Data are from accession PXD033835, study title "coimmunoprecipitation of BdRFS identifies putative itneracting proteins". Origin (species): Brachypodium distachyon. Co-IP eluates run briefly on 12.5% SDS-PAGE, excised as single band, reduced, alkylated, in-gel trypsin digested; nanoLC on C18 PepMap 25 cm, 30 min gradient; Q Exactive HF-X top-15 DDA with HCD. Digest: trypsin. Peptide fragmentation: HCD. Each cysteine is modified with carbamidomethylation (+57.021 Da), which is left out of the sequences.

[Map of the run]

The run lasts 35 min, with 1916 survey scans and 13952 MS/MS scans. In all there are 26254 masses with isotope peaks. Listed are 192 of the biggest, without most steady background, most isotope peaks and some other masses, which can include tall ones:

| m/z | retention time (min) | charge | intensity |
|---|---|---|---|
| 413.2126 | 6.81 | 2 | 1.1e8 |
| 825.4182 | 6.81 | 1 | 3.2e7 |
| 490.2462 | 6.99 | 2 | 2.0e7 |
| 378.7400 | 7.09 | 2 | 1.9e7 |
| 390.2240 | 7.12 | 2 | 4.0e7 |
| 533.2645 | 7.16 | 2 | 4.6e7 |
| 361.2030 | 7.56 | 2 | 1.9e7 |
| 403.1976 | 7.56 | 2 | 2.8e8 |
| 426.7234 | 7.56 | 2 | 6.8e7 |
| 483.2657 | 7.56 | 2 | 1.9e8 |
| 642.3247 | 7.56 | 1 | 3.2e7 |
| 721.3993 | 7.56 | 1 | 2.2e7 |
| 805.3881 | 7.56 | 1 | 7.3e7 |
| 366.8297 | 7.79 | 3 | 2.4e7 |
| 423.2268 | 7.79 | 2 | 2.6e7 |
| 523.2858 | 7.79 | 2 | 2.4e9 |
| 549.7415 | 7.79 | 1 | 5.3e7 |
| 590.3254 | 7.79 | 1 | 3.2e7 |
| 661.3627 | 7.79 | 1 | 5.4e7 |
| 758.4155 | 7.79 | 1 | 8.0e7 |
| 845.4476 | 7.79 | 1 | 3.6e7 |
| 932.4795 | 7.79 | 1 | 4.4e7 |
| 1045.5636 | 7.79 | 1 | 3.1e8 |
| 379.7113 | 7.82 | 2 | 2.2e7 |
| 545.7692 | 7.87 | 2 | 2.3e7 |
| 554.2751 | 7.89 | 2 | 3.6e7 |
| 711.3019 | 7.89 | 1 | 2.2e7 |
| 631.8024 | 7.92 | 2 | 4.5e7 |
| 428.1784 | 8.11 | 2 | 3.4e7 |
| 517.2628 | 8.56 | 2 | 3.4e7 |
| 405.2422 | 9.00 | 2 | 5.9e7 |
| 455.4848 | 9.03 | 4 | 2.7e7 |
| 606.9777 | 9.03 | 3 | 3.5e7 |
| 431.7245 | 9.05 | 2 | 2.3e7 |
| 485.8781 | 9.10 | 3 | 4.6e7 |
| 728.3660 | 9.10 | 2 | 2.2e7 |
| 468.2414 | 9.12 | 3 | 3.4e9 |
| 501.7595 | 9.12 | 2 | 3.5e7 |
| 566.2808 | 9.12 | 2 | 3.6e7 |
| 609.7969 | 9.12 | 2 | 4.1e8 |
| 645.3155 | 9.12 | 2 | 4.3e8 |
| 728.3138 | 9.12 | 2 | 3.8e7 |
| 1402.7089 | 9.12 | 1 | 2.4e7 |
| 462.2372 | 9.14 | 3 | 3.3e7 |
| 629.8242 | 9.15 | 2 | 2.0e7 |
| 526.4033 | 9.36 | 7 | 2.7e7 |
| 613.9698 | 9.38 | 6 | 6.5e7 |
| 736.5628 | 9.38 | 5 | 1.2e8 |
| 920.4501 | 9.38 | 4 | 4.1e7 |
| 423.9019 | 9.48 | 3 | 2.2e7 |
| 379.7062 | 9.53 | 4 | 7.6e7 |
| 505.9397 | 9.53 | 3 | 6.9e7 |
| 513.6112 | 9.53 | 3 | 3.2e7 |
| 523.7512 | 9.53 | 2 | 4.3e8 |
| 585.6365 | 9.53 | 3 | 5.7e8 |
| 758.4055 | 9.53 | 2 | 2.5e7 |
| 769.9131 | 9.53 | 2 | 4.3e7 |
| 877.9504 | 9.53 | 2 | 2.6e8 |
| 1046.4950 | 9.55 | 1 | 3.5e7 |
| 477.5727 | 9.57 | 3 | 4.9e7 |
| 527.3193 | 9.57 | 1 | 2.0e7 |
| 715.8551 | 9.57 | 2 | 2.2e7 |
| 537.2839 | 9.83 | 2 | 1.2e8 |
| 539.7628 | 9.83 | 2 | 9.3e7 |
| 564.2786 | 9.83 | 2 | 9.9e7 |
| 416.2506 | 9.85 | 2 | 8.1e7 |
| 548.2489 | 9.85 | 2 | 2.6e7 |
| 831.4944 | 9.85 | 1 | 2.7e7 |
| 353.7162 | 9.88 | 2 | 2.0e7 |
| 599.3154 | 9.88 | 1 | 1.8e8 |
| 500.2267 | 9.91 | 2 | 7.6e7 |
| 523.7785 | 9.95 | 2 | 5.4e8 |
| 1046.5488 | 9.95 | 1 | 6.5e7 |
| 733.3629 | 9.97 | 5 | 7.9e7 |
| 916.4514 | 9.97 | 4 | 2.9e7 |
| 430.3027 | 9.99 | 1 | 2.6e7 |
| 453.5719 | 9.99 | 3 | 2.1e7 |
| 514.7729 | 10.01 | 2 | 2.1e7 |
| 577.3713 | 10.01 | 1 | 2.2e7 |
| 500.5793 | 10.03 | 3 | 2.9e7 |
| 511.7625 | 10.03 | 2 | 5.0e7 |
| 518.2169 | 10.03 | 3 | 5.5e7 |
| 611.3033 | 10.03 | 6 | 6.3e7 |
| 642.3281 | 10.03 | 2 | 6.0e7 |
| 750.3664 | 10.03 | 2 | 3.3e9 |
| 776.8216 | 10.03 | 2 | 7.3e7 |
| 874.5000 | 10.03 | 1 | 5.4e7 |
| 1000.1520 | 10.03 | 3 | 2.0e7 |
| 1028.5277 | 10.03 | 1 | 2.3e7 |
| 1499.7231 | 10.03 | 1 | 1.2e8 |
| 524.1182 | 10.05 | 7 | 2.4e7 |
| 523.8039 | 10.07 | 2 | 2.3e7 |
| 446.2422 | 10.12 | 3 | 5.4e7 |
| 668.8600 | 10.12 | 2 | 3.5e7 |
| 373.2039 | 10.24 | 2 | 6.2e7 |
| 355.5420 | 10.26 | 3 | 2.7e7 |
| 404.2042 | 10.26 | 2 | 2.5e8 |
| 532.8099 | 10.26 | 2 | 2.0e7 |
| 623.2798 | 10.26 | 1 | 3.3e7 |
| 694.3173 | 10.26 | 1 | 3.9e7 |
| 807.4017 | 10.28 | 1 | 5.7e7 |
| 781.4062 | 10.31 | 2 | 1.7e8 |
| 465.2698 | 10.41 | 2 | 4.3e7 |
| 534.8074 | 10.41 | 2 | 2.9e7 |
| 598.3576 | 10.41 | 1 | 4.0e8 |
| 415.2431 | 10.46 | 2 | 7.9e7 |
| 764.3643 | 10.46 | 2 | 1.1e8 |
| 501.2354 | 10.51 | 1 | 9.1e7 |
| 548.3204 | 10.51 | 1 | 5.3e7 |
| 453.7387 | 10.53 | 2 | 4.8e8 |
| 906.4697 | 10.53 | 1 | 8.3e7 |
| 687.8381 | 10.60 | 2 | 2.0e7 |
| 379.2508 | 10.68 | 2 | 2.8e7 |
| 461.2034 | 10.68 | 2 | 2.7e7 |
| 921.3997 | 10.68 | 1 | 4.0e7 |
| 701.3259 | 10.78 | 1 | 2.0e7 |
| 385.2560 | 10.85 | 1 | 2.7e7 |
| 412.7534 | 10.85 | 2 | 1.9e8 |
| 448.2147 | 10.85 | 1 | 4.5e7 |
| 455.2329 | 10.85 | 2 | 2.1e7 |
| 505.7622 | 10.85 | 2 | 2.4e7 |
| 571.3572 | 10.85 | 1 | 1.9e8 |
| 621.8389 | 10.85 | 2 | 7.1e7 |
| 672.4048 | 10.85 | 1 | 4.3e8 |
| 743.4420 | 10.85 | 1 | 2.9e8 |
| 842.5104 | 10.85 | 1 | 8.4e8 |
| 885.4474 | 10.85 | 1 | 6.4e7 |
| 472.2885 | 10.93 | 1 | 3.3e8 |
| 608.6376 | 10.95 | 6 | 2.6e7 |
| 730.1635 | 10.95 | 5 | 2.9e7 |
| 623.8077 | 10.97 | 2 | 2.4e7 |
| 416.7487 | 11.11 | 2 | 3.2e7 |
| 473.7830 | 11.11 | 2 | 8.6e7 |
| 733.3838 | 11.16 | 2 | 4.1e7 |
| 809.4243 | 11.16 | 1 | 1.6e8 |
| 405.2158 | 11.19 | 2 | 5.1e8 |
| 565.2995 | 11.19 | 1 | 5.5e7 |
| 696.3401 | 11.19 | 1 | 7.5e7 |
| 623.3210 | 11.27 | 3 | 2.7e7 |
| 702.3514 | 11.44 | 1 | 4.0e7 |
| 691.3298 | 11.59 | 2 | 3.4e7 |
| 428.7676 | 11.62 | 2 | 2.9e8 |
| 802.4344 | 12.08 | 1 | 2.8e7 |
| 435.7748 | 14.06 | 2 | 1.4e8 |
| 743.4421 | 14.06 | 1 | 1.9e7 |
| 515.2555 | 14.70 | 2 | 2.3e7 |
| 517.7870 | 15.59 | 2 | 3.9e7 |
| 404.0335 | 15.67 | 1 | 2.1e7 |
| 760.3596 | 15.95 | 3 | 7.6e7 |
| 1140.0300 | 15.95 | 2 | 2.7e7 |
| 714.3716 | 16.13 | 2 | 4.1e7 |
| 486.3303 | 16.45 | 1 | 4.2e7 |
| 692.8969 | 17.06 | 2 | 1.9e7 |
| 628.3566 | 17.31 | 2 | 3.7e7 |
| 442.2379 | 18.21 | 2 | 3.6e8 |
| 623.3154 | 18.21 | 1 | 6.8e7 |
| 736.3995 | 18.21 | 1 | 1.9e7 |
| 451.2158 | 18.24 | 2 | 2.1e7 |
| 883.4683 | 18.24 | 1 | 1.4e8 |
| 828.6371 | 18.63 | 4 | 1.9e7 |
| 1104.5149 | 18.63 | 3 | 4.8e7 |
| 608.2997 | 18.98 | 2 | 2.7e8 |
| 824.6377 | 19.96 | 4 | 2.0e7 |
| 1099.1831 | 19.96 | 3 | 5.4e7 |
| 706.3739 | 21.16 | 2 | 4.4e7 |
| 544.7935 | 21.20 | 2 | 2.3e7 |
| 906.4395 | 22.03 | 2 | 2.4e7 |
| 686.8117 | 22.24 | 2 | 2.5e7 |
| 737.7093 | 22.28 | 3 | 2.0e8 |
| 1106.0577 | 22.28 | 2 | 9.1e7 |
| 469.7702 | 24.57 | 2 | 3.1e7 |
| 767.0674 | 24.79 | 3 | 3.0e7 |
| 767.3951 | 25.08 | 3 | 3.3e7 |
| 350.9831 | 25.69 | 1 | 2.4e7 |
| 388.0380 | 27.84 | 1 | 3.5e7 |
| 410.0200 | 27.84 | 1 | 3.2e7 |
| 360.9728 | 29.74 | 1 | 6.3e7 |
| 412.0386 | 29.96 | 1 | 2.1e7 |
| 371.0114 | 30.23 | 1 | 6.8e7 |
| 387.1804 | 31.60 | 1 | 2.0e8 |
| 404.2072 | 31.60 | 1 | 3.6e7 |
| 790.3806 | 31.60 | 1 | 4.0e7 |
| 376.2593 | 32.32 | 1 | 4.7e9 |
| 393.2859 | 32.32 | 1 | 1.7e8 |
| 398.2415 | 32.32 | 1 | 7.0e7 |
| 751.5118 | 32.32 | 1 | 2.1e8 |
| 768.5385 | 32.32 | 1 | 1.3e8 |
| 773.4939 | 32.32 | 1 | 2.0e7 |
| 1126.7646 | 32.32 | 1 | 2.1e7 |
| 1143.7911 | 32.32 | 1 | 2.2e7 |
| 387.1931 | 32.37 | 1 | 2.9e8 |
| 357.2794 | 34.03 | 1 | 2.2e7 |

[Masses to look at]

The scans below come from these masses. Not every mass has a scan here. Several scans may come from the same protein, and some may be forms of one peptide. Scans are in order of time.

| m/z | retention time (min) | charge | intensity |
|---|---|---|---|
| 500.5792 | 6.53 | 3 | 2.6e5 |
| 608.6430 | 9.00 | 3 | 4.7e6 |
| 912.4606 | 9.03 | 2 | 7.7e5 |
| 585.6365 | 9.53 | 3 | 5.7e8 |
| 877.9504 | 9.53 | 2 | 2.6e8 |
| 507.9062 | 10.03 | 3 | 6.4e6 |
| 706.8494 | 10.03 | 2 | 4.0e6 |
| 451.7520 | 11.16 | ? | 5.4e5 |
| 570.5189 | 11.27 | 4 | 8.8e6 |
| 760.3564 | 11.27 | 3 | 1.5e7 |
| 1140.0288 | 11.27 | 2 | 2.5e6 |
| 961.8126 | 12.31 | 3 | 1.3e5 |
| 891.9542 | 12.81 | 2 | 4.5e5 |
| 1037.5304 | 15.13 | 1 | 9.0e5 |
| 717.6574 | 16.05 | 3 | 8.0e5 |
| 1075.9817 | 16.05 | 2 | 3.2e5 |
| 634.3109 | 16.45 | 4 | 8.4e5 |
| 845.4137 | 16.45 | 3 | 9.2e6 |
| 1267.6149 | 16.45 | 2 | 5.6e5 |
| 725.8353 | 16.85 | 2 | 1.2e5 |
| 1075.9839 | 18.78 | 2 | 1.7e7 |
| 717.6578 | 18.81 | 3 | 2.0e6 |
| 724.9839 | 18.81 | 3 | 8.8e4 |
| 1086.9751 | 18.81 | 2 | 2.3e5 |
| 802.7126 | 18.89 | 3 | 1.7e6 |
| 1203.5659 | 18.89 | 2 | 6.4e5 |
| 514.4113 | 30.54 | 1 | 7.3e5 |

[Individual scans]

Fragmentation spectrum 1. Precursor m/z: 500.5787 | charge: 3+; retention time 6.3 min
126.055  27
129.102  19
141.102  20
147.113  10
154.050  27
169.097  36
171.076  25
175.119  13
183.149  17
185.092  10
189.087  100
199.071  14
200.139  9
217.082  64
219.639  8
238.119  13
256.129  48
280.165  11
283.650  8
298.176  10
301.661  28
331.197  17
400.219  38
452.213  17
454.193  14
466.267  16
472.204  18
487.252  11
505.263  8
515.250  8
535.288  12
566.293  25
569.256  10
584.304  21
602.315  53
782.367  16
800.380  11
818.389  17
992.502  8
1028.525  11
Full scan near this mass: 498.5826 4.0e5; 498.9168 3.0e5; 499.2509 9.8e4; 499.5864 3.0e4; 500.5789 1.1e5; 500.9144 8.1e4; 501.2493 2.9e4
Marked peaks:
y1 +K 147.11
y3 +PS 331.20
y5 +SS 505.26
y6 +P 602.32
y6 2+ 301.66
y8 +SE 818.39
y10 +PI 1028.53
b2 +SE 217.08
b5 +PAS 472.20
b6 +P 569.26
y1-H2O 129.10
y4-H2O 400.22
y5-H2O 487.25
y6-H2O 584.30
y8-H2O 800.38
b2-H2O 199.07
b5-H2O 454.19
a2 189.09
internal-PA-CO 141.10
internal-PA 169.10
internal-SP 185.09
internal-PAS-H2O 238.12
internal-PAS 256.13
internal-SPI-H2O 280.17
internal-SPI 298.18
internal-PASPI 466.27
Putative peptide: SEPASPISEPSSPSK
ID confidence: 99%

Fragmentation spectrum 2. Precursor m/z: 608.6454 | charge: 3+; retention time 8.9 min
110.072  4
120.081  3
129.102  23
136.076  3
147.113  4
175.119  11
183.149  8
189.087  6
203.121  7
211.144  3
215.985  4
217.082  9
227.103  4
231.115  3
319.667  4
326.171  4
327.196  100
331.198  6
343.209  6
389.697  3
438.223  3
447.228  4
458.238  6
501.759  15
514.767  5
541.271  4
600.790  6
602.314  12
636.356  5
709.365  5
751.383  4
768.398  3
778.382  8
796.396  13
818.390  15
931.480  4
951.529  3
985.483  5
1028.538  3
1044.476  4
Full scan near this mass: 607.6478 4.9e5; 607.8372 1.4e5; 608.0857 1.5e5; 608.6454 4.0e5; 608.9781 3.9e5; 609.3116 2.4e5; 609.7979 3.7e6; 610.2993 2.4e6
Compared with scan 1, this peptide measures about 324.20 Da heavier. The peaks in common include that scan's y1, y3, y6 and y8. Shifted by that mass: scan 1's b2 to 541.27 (b5 here), b5 to 796.40 (b8 here).
Marked peaks:
y1 +K 147.11
y3 +PS 331.20
y6 +PSS 602.31
y8 +SE 818.39
y9 +I 931.48
y10 2+ +P 514.77
b5 541.27
b6 2+ +P 319.67
b7 +A 709.37
b8 +S 796.40
b9 2+ +P 447.23
y1-H2O 129.10
b8-H2O 778.38
b8-H2O 2+ 389.70
b9-H2O 2+ 438.22
a8 768.40
Putative peptide: PARSEPASPISEPSSPSK
ID confidence: 99%

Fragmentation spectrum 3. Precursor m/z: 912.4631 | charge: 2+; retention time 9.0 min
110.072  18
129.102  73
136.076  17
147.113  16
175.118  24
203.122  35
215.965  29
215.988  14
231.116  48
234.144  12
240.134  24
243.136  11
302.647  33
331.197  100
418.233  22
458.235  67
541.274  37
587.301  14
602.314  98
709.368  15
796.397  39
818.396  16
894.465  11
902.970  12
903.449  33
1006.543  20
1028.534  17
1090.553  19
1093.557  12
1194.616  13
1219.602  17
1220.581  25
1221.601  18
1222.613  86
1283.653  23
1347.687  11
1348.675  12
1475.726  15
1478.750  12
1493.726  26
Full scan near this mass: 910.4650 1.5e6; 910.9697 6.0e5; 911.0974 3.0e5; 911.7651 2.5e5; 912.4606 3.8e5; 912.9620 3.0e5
Same neutral mass as scan 2, at another charge and at about the same time. Shared peaks include scan 2's b5, b7, b8, y1, y3, y6 and y8.
Marked peaks:
y1 +K 147.11
y2 +S 234.14
y3 +P 331.20
y4 +S 418.23
y6 +PS 602.31
y8 +SE 818.40
y10 +PI 1028.53
y13 +PAS 1283.65
b5 541.27
b7 +PA 709.37
b8 +S 796.40
b10 +PI 1006.54
b11 +S 1093.56
b12 +E 1222.61
b15 +PSS 1493.73
y1-H2O 129.10
b15-H2O 1475.73
a12 1194.62
precursor-H2O 2+ 903.45
Putative peptide: PARSEPASPISEPSSPSK
ID confidence: 99%

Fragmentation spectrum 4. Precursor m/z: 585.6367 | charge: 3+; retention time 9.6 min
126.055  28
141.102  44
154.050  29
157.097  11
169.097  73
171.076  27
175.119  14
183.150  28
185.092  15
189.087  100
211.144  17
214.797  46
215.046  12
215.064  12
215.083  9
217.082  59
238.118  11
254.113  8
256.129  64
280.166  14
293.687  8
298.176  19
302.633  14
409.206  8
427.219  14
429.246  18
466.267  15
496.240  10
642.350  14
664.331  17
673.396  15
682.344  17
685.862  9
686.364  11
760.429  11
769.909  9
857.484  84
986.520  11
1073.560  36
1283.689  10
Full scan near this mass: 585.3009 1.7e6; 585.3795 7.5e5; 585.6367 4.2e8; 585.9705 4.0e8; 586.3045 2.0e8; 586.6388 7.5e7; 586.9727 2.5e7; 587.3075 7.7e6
Against scan 1, this peptide measures about 255.17 Da heavier. Recurring here: that scan's b2. Moved by the same mass, divided by the ion's charge: that scan's y5 to 760.43 (y7 here), y6 to 857.48 (y8 here), y6 2+ to 429.25 (y8 2+ here), y8 to 1073.56 (y10 here), y10 to 1283.69 (y12 here).
Marked peaks:
y1 +R 175.12
y5 2+ 293.69
y6 +S 673.40
y7 +S 760.43
y8 +P 857.48
y8 2+ 429.25
y9 +E 986.52
y10 +S 1073.56
y12 +PI 1283.69
y12 2+ 642.35
y13 2+ +S 685.86
y15 2+ +PA 769.91
b2 +SE 217.08
b7 682.34
b7-H2O 664.33
a2 189.09
internal-PA-CO 141.10
internal-SP-CO 157.10
internal-PA 169.10
internal-PI-CO 183.15
internal-SP 185.09
internal-PI 211.14
internal-PAS-H2O 238.12
internal-PAS 256.13
internal-SPI-H2O 280.17
internal-SPI 298.18
internal-PISE 427.22
internal-PASPI 466.27
y13 2+ isotope 686.36
Putative peptide: SEPASPISEPSSPSKVR
ID confidence: 99%

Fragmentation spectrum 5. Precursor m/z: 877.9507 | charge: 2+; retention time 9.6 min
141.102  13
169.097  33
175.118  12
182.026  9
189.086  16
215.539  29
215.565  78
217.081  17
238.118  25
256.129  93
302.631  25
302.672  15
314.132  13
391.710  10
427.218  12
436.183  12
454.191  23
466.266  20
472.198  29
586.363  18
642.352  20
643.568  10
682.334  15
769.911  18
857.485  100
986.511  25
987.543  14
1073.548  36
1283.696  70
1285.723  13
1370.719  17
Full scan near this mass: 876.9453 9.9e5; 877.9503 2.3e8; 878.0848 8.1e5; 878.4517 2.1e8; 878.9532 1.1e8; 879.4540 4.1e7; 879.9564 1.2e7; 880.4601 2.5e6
Same neutral mass as scan 4, at another charge and at about the same time. Recurring here: that scan's b7, y1, y8, y9, y10, y12, y12 2+ and y15 2+.
Marked peaks:
y1 +R 175.12
y5 586.36
y8 +PSS 857.49
y9 +E 986.51
y10 +S 1073.55
y12 +PI 1283.70
y12 2+ 642.35
y13 +S 1370.72
y15 2+ +PA 769.91
b2 +SE 217.08
b3 +P 314.13
b5 +AS 472.20
b7 +PI 682.33
b5-H2O 454.19
a2 189.09
internal-PA-CO 141.10
internal-PA 169.10
internal-PAS-H2O 238.12
internal-PAS 256.13
internal-PISE 427.22
internal-PASPI 466.27
Putative peptide: SEPASPISEPSSPSKVR
ID confidence: 99%

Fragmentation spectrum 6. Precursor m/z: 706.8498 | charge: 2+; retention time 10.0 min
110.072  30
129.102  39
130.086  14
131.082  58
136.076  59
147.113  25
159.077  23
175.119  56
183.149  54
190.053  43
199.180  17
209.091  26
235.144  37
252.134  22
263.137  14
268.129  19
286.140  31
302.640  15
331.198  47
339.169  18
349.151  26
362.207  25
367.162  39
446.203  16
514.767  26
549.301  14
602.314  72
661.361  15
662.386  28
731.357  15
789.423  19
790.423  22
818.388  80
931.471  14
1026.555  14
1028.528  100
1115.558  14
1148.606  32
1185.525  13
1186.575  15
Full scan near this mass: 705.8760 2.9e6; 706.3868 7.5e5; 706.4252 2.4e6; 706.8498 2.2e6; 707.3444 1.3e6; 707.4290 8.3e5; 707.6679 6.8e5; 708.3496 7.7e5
Compared with scan 1, the neutral mass is about 87.03 Da lighter. The peaks in common include that scan's y1, y3, y6, y8 and y10.
Marked peaks:
y1 +K 147.11
y3 +PS 331.20
y6 +PSS 602.31
y7 +E 731.36
y8 +S 818.39
y9 +I 931.47
y10 +P 1028.53
y10 2+ 514.77
y11 +S 1115.56
y1-H2O 129.10
y1-NH3 130.09
b2-H2O 209.09
b4-H2O 367.16
Putative peptide: EPASPISEPSSPSK
ID confidence: 99%

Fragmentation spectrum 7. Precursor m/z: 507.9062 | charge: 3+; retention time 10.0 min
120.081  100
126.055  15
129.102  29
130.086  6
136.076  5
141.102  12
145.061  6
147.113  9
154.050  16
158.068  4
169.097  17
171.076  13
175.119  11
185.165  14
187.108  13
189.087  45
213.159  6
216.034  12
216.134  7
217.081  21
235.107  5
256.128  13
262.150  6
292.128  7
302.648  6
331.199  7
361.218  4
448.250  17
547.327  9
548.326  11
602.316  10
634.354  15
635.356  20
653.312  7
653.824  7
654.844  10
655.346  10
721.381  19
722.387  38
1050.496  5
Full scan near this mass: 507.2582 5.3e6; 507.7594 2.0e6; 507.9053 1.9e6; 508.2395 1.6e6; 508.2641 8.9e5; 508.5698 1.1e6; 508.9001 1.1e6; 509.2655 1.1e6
Marked peaks:
y1 +K 147.11
y3 +PS 331.20
y6 +PSS 602.32
y10 1050.50
y13 2+ +PAS 653.31
b2 +SE 217.08
y1-H2O 129.10
y1-NH3 130.09
y2-H2O 216.13
a2 189.09
internal-PAS 256.13
Putative peptide: SEPASPISEPSSPSK and a sodium ion in place of a proton (+21.982 Da), position not fixed by the fragments
ID confidence: 40%

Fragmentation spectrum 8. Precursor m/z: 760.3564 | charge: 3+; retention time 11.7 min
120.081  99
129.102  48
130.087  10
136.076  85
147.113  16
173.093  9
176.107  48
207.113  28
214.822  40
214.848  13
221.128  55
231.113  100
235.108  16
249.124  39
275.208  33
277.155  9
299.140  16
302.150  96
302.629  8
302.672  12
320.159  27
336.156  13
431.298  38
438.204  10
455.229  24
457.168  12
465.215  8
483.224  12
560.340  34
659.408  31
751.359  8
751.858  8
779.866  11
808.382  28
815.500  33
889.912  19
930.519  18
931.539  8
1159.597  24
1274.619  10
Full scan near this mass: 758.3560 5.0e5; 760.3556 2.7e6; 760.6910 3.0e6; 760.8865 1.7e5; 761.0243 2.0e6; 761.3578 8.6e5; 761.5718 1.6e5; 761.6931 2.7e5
Marked peaks:
y1 +K 147.11
y2 +K 275.21
y4 +GV 431.30
y5 +E 560.34
y6 +V 659.41
y8 +GV 815.50
y9 +D 930.52
y12 +GGD 1159.60
y13 +D 1274.62
b2 +FT 249.12
b3 +A 320.16
b4 +Y 483.22
y1-H2O 129.10
y1-NH3 130.09
y16-H2O 2+ 751.36
y16-NH3 2+ 751.86
y17-H2O 2+ 779.87
y18-H2O 2+ 808.38
y19-H2O 2+ 889.91
b2-H2O 231.11
b3-H2O 302.15
b4-H2O 465.22
a2 221.13
a4 455.23
internal-TA 173.09
internal-AY-CO 207.11
internal-AY 235.11
internal-TAY 336.16
Imm-F 120.08
Imm-Y 136.08
Putative peptide: FTAYYGGTGSDGGDDGVVEGVKK
ID confidence: 99%

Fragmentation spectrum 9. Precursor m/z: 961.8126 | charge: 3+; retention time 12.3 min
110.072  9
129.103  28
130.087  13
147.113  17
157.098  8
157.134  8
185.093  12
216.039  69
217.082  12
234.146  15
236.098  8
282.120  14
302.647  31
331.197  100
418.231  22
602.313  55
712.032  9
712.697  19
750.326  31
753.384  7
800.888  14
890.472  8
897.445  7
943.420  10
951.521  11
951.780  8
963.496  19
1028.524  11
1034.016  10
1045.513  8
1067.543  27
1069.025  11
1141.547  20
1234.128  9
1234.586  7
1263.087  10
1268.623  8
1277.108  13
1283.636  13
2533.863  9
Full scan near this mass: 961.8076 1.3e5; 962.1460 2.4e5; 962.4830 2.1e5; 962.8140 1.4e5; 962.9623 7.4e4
Against scan 2, this peptide measures about 1059.50 Da heavier. Shared peaks include scan 2's y1, y3 and y6.
Marked peaks:
y1 +K 147.11
y2 +S 234.15
y3 +P 331.20
y4 +S 418.23
y6 +PS 602.31
y10 1028.52
y13 +PAS 1283.64
y21 2+ 1067.54
b7 750.33
b15 2+ 800.89
b22 2+ 1141.55
b25 2+ +PSS 1277.11
y1-H2O 129.10
y1-NH3 130.09
y3-H2O 2+ 157.10
a2 157.13
internal-SP 185.09
internal-SE 217.08
Putative peptide: IASESFDGPRPARSEPASPISEPSSPSK
ID confidence: 90%

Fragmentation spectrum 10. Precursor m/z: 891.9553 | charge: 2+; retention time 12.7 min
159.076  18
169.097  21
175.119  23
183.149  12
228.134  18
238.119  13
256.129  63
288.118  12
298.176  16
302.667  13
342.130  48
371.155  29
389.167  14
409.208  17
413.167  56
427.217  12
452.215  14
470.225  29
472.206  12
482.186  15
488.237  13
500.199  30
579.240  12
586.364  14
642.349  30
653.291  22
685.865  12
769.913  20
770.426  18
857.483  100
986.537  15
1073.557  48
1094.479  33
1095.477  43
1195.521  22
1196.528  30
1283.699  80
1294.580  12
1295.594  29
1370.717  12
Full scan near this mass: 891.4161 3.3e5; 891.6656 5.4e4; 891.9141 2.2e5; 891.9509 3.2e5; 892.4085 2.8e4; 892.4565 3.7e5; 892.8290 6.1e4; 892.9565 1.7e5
Relative to scan 4, this peptide measures about 28.01 Da heavier. Shared peaks include that scan's y1, y8, y9, y10, y12, y12 2+, y13 2+ and y15 2+.
Marked peaks:
y1 +R 175.12
y5 586.36
y8 +PSS 857.48
y9 +E 986.54
y10 +S 1073.56
y12 +PI 1283.70
y12 2+ 642.35
y13 +S 1370.72
y13 2+ 685.87
y15 2+ +PA 769.91
b3 +(fo)-SEP 342.13
b4 +A 413.17
b5 +S 500.20
b13 1294.58
b5-H2O 482.19
b6-H2O 579.24
a5 472.21
internal-AS 159.08
internal-PA 169.10
internal-PAS-H2O 238.12
internal-PAS 256.13
internal-SPI 298.18
internal-PISE 427.22
Putative peptide: (fo)-SEPASPISEPSSPSKVR
ID confidence: 55%
Alternative assignments: S(fo)EPASPISEPSSPSKVR [35%]
Too few site-determining ions to place the modification firmly.

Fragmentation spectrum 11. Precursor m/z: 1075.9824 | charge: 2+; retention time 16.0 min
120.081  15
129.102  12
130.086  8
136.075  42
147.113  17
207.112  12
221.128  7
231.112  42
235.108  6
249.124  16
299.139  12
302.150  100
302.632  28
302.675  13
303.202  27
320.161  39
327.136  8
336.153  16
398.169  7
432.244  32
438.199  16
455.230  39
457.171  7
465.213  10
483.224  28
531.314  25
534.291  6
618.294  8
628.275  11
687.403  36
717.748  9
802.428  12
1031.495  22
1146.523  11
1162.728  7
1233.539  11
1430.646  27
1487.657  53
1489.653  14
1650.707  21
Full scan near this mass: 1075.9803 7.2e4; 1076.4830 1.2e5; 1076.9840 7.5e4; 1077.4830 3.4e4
Relative to scan 8, the neutral mass is about 128.10 Da lighter. The peaks in common include scan 8's b2, b3, b4 and y1. Moved by the same mass: that scan's y4 to 303.20 (y3 here), y5 to 432.24 (y4 here), y6 to 531.31 (y5 here), y8 to 687.40 (y7 here), y9 to 802.43 (y8 here).
Marked peaks:
y1 +K 147.11
y3 +GV 303.20
y4 +E 432.24
y5 +V 531.31
y7 +GV 687.40
y8 +D 802.43
y11 +GGD 1031.50
y12 +D 1146.52
y13 +S 1233.54
b2 +FT 249.12
b3 +A 320.16
b4 +Y 483.22
y1-H2O 129.10
y1-NH3 130.09
y16-H2O 1430.65
y17-H2O 1487.66
y18-H2O 1650.71
b2-H2O 231.11
b3-H2O 302.15
b4-H2O 465.21
b5-H2O 628.28
a2 221.13
a4 455.23
internal-AY-CO 207.11
internal-AY 235.11
internal-YY-CO 299.14
internal-YY 327.14
internal-TAY 336.15
internal-AYY 398.17
Imm-F 120.08
Imm-Y 136.08
Putative peptide: FTAYYGGTGSDGGDDGVVEGVK
ID confidence: 99%

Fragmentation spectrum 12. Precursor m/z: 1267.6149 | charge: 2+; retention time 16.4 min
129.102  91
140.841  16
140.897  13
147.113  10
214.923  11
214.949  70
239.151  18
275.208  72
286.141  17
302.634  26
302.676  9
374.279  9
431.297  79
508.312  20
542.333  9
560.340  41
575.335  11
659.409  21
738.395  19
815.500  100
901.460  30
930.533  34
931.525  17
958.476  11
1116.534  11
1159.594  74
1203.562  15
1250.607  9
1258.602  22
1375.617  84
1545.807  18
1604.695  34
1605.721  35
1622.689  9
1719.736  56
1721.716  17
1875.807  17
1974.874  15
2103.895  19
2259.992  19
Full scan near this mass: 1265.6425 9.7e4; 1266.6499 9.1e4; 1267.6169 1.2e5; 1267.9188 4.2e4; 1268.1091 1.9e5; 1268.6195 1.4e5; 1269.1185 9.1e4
Relative to scan 8, this peptide measures about 255.17 Da heavier. Recurring here: scan 8's y1, y2, y4, y5, y6, y8, y9 and y12. Moved by the same mass: that scan's b3 to 575.34 (b5 here), b4 to 738.40 (b6 here).
Marked peaks:
y1 +K 147.11
y2 +K 275.21
y3 +V 374.28
y4 +G 431.30
y5 +E 560.34
y6 +V 659.41
y8 +GV 815.50
y9 +D 930.53
y12 +GGD 1159.59
b5 575.34
b6 +Y 738.40
b7 +Y 901.46
b8 +G 958.48
b10 +GT 1116.53
b13 +GSD 1375.62
b16 +GGD 1604.70
b17 +D 1719.74
b19 +GV 1875.81
b20 +V 1974.87
b21 +E 2103.90
b23 +GV 2259.99
y1-H2O 129.10
y5-H2O 542.33
b2-NH3 239.15
precursor-H2O 2+ 1258.60
internal-VEG 286.14
Putative peptide: VRFTAYYGGTGSDGGDDGVVEGVKK
ID confidence: 99%

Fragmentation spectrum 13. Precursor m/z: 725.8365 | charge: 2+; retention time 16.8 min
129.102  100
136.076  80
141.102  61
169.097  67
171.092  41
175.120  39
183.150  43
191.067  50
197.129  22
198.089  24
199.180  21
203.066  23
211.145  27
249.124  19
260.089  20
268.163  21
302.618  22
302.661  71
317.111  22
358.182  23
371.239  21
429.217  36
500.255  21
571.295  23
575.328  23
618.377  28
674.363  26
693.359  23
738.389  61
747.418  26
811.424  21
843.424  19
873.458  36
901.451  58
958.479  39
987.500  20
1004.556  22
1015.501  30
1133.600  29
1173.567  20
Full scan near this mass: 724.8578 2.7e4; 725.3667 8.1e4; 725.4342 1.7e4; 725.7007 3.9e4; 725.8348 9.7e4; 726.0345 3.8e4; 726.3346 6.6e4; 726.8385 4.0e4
Against scan 12, the neutral mass is about 1083.56 Da lighter. Shared peaks include that scan's b5, b6, b7 and b8.
Marked peaks:
y2 +DG 191.07
b5 575.33
b6 +Y 738.39
b7 +Y 901.45
b8 +G 958.48
b9 +G 1015.50
b11 +TG 1173.57
y3-H2O 260.09
y4-H2O 317.11
a7 873.46
a9 987.50
Imm-Y 136.08
Putative peptide: VRFTAYYGGTGSDG
ID confidence: 99%

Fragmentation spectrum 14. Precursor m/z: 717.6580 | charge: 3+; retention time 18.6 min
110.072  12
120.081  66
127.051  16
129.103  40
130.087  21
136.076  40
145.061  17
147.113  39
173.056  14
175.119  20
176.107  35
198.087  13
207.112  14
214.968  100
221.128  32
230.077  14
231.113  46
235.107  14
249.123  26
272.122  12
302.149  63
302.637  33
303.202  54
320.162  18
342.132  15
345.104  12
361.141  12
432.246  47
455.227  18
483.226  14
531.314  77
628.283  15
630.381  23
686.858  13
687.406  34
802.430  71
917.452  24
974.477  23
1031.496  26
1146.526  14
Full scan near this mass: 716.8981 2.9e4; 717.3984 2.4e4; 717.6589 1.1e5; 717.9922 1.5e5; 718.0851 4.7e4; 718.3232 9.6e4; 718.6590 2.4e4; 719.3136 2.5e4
Same neutral mass as scan 11, at another charge, but 3 min later. Shared peaks include scan 11's y1, y3, y4, y5, y7, y8, y11 and y12.
Marked peaks:
y1 +K 147.11
y3 +GV 303.20
y4 +E 432.25
y5 +V 531.31
y6 +V 630.38
y7 +G 687.41
y8 +D 802.43
y9 +D 917.45
y10 +G 974.48
y11 +G 1031.50
y12 +D 1146.53
b2 +FT 249.12
b3 +A 320.16
b4 +Y 483.23
y1-H2O 129.10
y1-NH3 130.09
b2-H2O 231.11
b3-H2O 302.15
b5-H2O 628.28
a2 221.13
a4 455.23
internal-GS-H2O 127.05
internal-GS 145.06
internal-DG 173.06
internal-AY-CO 207.11
internal-DGG 230.08
internal-AY 235.11
internal-DGV 272.12
internal-DGGD 345.10
Imm-F 120.08
Imm-Y 136.08
Putative peptide: FTAYYGGTGSDGGDDGVVEGVK
ID confidence: 99%

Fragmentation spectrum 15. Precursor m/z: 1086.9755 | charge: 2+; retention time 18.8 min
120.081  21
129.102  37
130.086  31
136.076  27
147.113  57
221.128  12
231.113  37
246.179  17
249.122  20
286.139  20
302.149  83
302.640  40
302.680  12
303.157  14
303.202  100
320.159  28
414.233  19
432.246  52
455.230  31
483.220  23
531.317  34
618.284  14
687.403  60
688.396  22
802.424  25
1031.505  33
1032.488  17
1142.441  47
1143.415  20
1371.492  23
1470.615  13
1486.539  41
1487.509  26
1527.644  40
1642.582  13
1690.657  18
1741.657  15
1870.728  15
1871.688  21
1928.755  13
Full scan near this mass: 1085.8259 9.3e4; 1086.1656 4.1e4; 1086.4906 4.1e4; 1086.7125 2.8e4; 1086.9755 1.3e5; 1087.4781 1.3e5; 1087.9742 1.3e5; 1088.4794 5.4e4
Against scan 14, the neutral mass is about 21.98 Da heavier. Recurring here: that scan's b4, y1, y3, y4, y5, y7, y8 and y11.
Marked peaks:
y1 +K 147.11
y2 +V 246.18
y3 +G 303.20
y4 +E 432.25
y5 +V 531.32
y7 +GV 687.40
y8 +D 802.42
y11 +GGD 1031.51
y16 1470.62
y17 +G 1527.64
b2 +FT 249.12
b3 +A 320.16
b4 +Y 483.22
b11 1142.44
b14 +GGD 1371.49
b15 +D 1486.54
b19 1870.73
y1-H2O 129.10
y1-NH3 130.09
y4-H2O 414.23
b2-H2O 231.11
b3-H2O 302.15
a2 221.13
a4 455.23
internal-VEG 286.14
Imm-F 120.08
Imm-Y 136.08
Putative peptide: FTAYYGGTGSDGGDDGVVEGVK with a sodium ion in place of a proton (+21.982 Da); the site is not settled
ID confidence: 90%

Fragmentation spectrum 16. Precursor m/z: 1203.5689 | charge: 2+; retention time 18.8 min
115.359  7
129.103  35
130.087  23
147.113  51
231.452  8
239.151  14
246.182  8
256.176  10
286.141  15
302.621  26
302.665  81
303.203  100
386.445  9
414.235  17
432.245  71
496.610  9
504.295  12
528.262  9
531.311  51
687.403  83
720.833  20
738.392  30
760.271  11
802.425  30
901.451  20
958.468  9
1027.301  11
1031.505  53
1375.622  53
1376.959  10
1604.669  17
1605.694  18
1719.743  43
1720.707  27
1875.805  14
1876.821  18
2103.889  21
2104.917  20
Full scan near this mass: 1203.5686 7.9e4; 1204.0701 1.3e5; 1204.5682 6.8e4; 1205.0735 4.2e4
Against scan 12, the neutral mass is about 128.09 Da lighter. The peaks in common include scan 12's b7, b8, b13, b16, b17, b19, b21 and y1. Shifted by that mass: that scan's y3 to 246.18 (y2 here), y4 to 303.20 (y3 here), y5 to 432.25 (y4 here), y6 to 531.31 (y5 here), y8 to 687.40 (y7 here).
Marked peaks:
y1 +K 147.11
y2 +V 246.18
y3 +G 303.20
y4 +E 432.25
y5 +V 531.31
y7 +GV 687.40
y8 +D 802.43
y11 +GGD 1031.51
b2 +VR 256.18
b4 +FT 504.30
b6 +AY 738.39
b7 +Y 901.45
b8 +G 958.47
b13 1375.62
b16 +GGD 1604.67
b17 +D 1719.74
b19 +GV 1875.81
b21 +VE 2103.89
y1-H2O 129.10
y1-NH3 130.09
y4-H2O 414.24
b2-NH3 239.15
internal-VEG 286.14
b19 isotope 1876.82
Putative peptide: VRFTAYYGGTGSDGGDDGVVEGVK
ID confidence: 99%

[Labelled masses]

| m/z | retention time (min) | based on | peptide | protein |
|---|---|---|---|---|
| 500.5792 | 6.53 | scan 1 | SEPASPISEPSSPSK | Uncharacterized protein (I1IQE0) |
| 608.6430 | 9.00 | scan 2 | PARSEPASPISEPSSPSK | Uncharacterized protein (I1IQE0) |
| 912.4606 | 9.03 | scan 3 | PARSEPASPISEPSSPSK | Uncharacterized protein (I1IQE0) |
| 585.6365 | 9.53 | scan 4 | SEPASPISEPSSPSKVR | Uncharacterized protein (I1IQE0) |
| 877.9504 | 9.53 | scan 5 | SEPASPISEPSSPSKVR | Uncharacterized protein (I1IQE0) |
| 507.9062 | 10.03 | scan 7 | SEPASPISEPSSPSK and a sodium ion in place of a proton (+21.982 Da), position not fixed by the fragments (only a guess) | Uncharacterized protein (I1IQE0), if the peptide is right |
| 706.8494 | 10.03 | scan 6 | EPASPISEPSSPSK | Uncharacterized protein (I1IQE0) |
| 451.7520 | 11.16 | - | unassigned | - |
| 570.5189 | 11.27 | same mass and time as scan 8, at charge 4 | FTAYYGGTGSDGGDDGVVEGVKK | Uncharacterized protein (I1IQE0) |
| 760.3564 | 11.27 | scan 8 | FTAYYGGTGSDGGDDGVVEGVKK | Uncharacterized protein (I1IQE0) |
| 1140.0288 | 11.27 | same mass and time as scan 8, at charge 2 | FTAYYGGTGSDGGDDGVVEGVKK | Uncharacterized protein (I1IQE0) |
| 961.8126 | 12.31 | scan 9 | IASESFDGPRPARSEPASPISEPSSPSK | Uncharacterized protein (I1IQE0) |
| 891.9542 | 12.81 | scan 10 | (fo)-SEPASPISEPSSPSKVR (site uncertain) | Uncharacterized protein (I1IQE0) |
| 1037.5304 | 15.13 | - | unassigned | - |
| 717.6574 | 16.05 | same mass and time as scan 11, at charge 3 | FTAYYGGTGSDGGDDGVVEGVK | Uncharacterized protein (I1IQE0) |
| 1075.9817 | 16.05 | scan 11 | FTAYYGGTGSDGGDDGVVEGVK | Uncharacterized protein (I1IQE0) |
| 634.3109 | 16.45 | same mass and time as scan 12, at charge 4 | VRFTAYYGGTGSDGGDDGVVEGVKK | Uncharacterized protein (I1IQE0) |
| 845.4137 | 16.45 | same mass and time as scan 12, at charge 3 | VRFTAYYGGTGSDGGDDGVVEGVKK | Uncharacterized protein (I1IQE0) |
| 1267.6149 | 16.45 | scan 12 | VRFTAYYGGTGSDGGDDGVVEGVKK | Uncharacterized protein (I1IQE0) |
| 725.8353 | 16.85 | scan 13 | VRFTAYYGGTGSDG | Uncharacterized protein (I1IQE0) |
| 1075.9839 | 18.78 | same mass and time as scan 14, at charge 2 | FTAYYGGTGSDGGDDGVVEGVK | Uncharacterized protein (I1IQE0) |
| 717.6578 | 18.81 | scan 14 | FTAYYGGTGSDGGDDGVVEGVK | Uncharacterized protein (I1IQE0) |
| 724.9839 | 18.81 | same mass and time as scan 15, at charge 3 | FTAYYGGTGSDGGDDGVVEGVK with a sodium ion in place of a proton (+21.982 Da); the site is not settled | Uncharacterized protein (I1IQE0) |
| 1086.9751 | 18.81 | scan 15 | FTAYYGGTGSDGGDDGVVEGVK, carrying a sodium ion in place of a proton (+21.982 Da) at an undetermined site | Uncharacterized protein (I1IQE0) |
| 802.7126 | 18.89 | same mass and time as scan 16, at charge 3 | VRFTAYYGGTGSDGGDDGVVEGVK | Uncharacterized protein (I1IQE0) |
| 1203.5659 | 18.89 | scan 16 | VRFTAYYGGTGSDGGDDGVVEGVK | Uncharacterized protein (I1IQE0) |
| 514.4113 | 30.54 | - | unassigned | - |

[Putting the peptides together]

- Scans 1, 2, 3, 4, 5, 6, 8, 9, 10, 11, 12, 13, 14, 15 and 16: 10 peptides of Uncharacterized protein (LOC100827723, I1IQE0). These scans cover residues 71-123 of its 221 residues. Scan 7 may belong here too.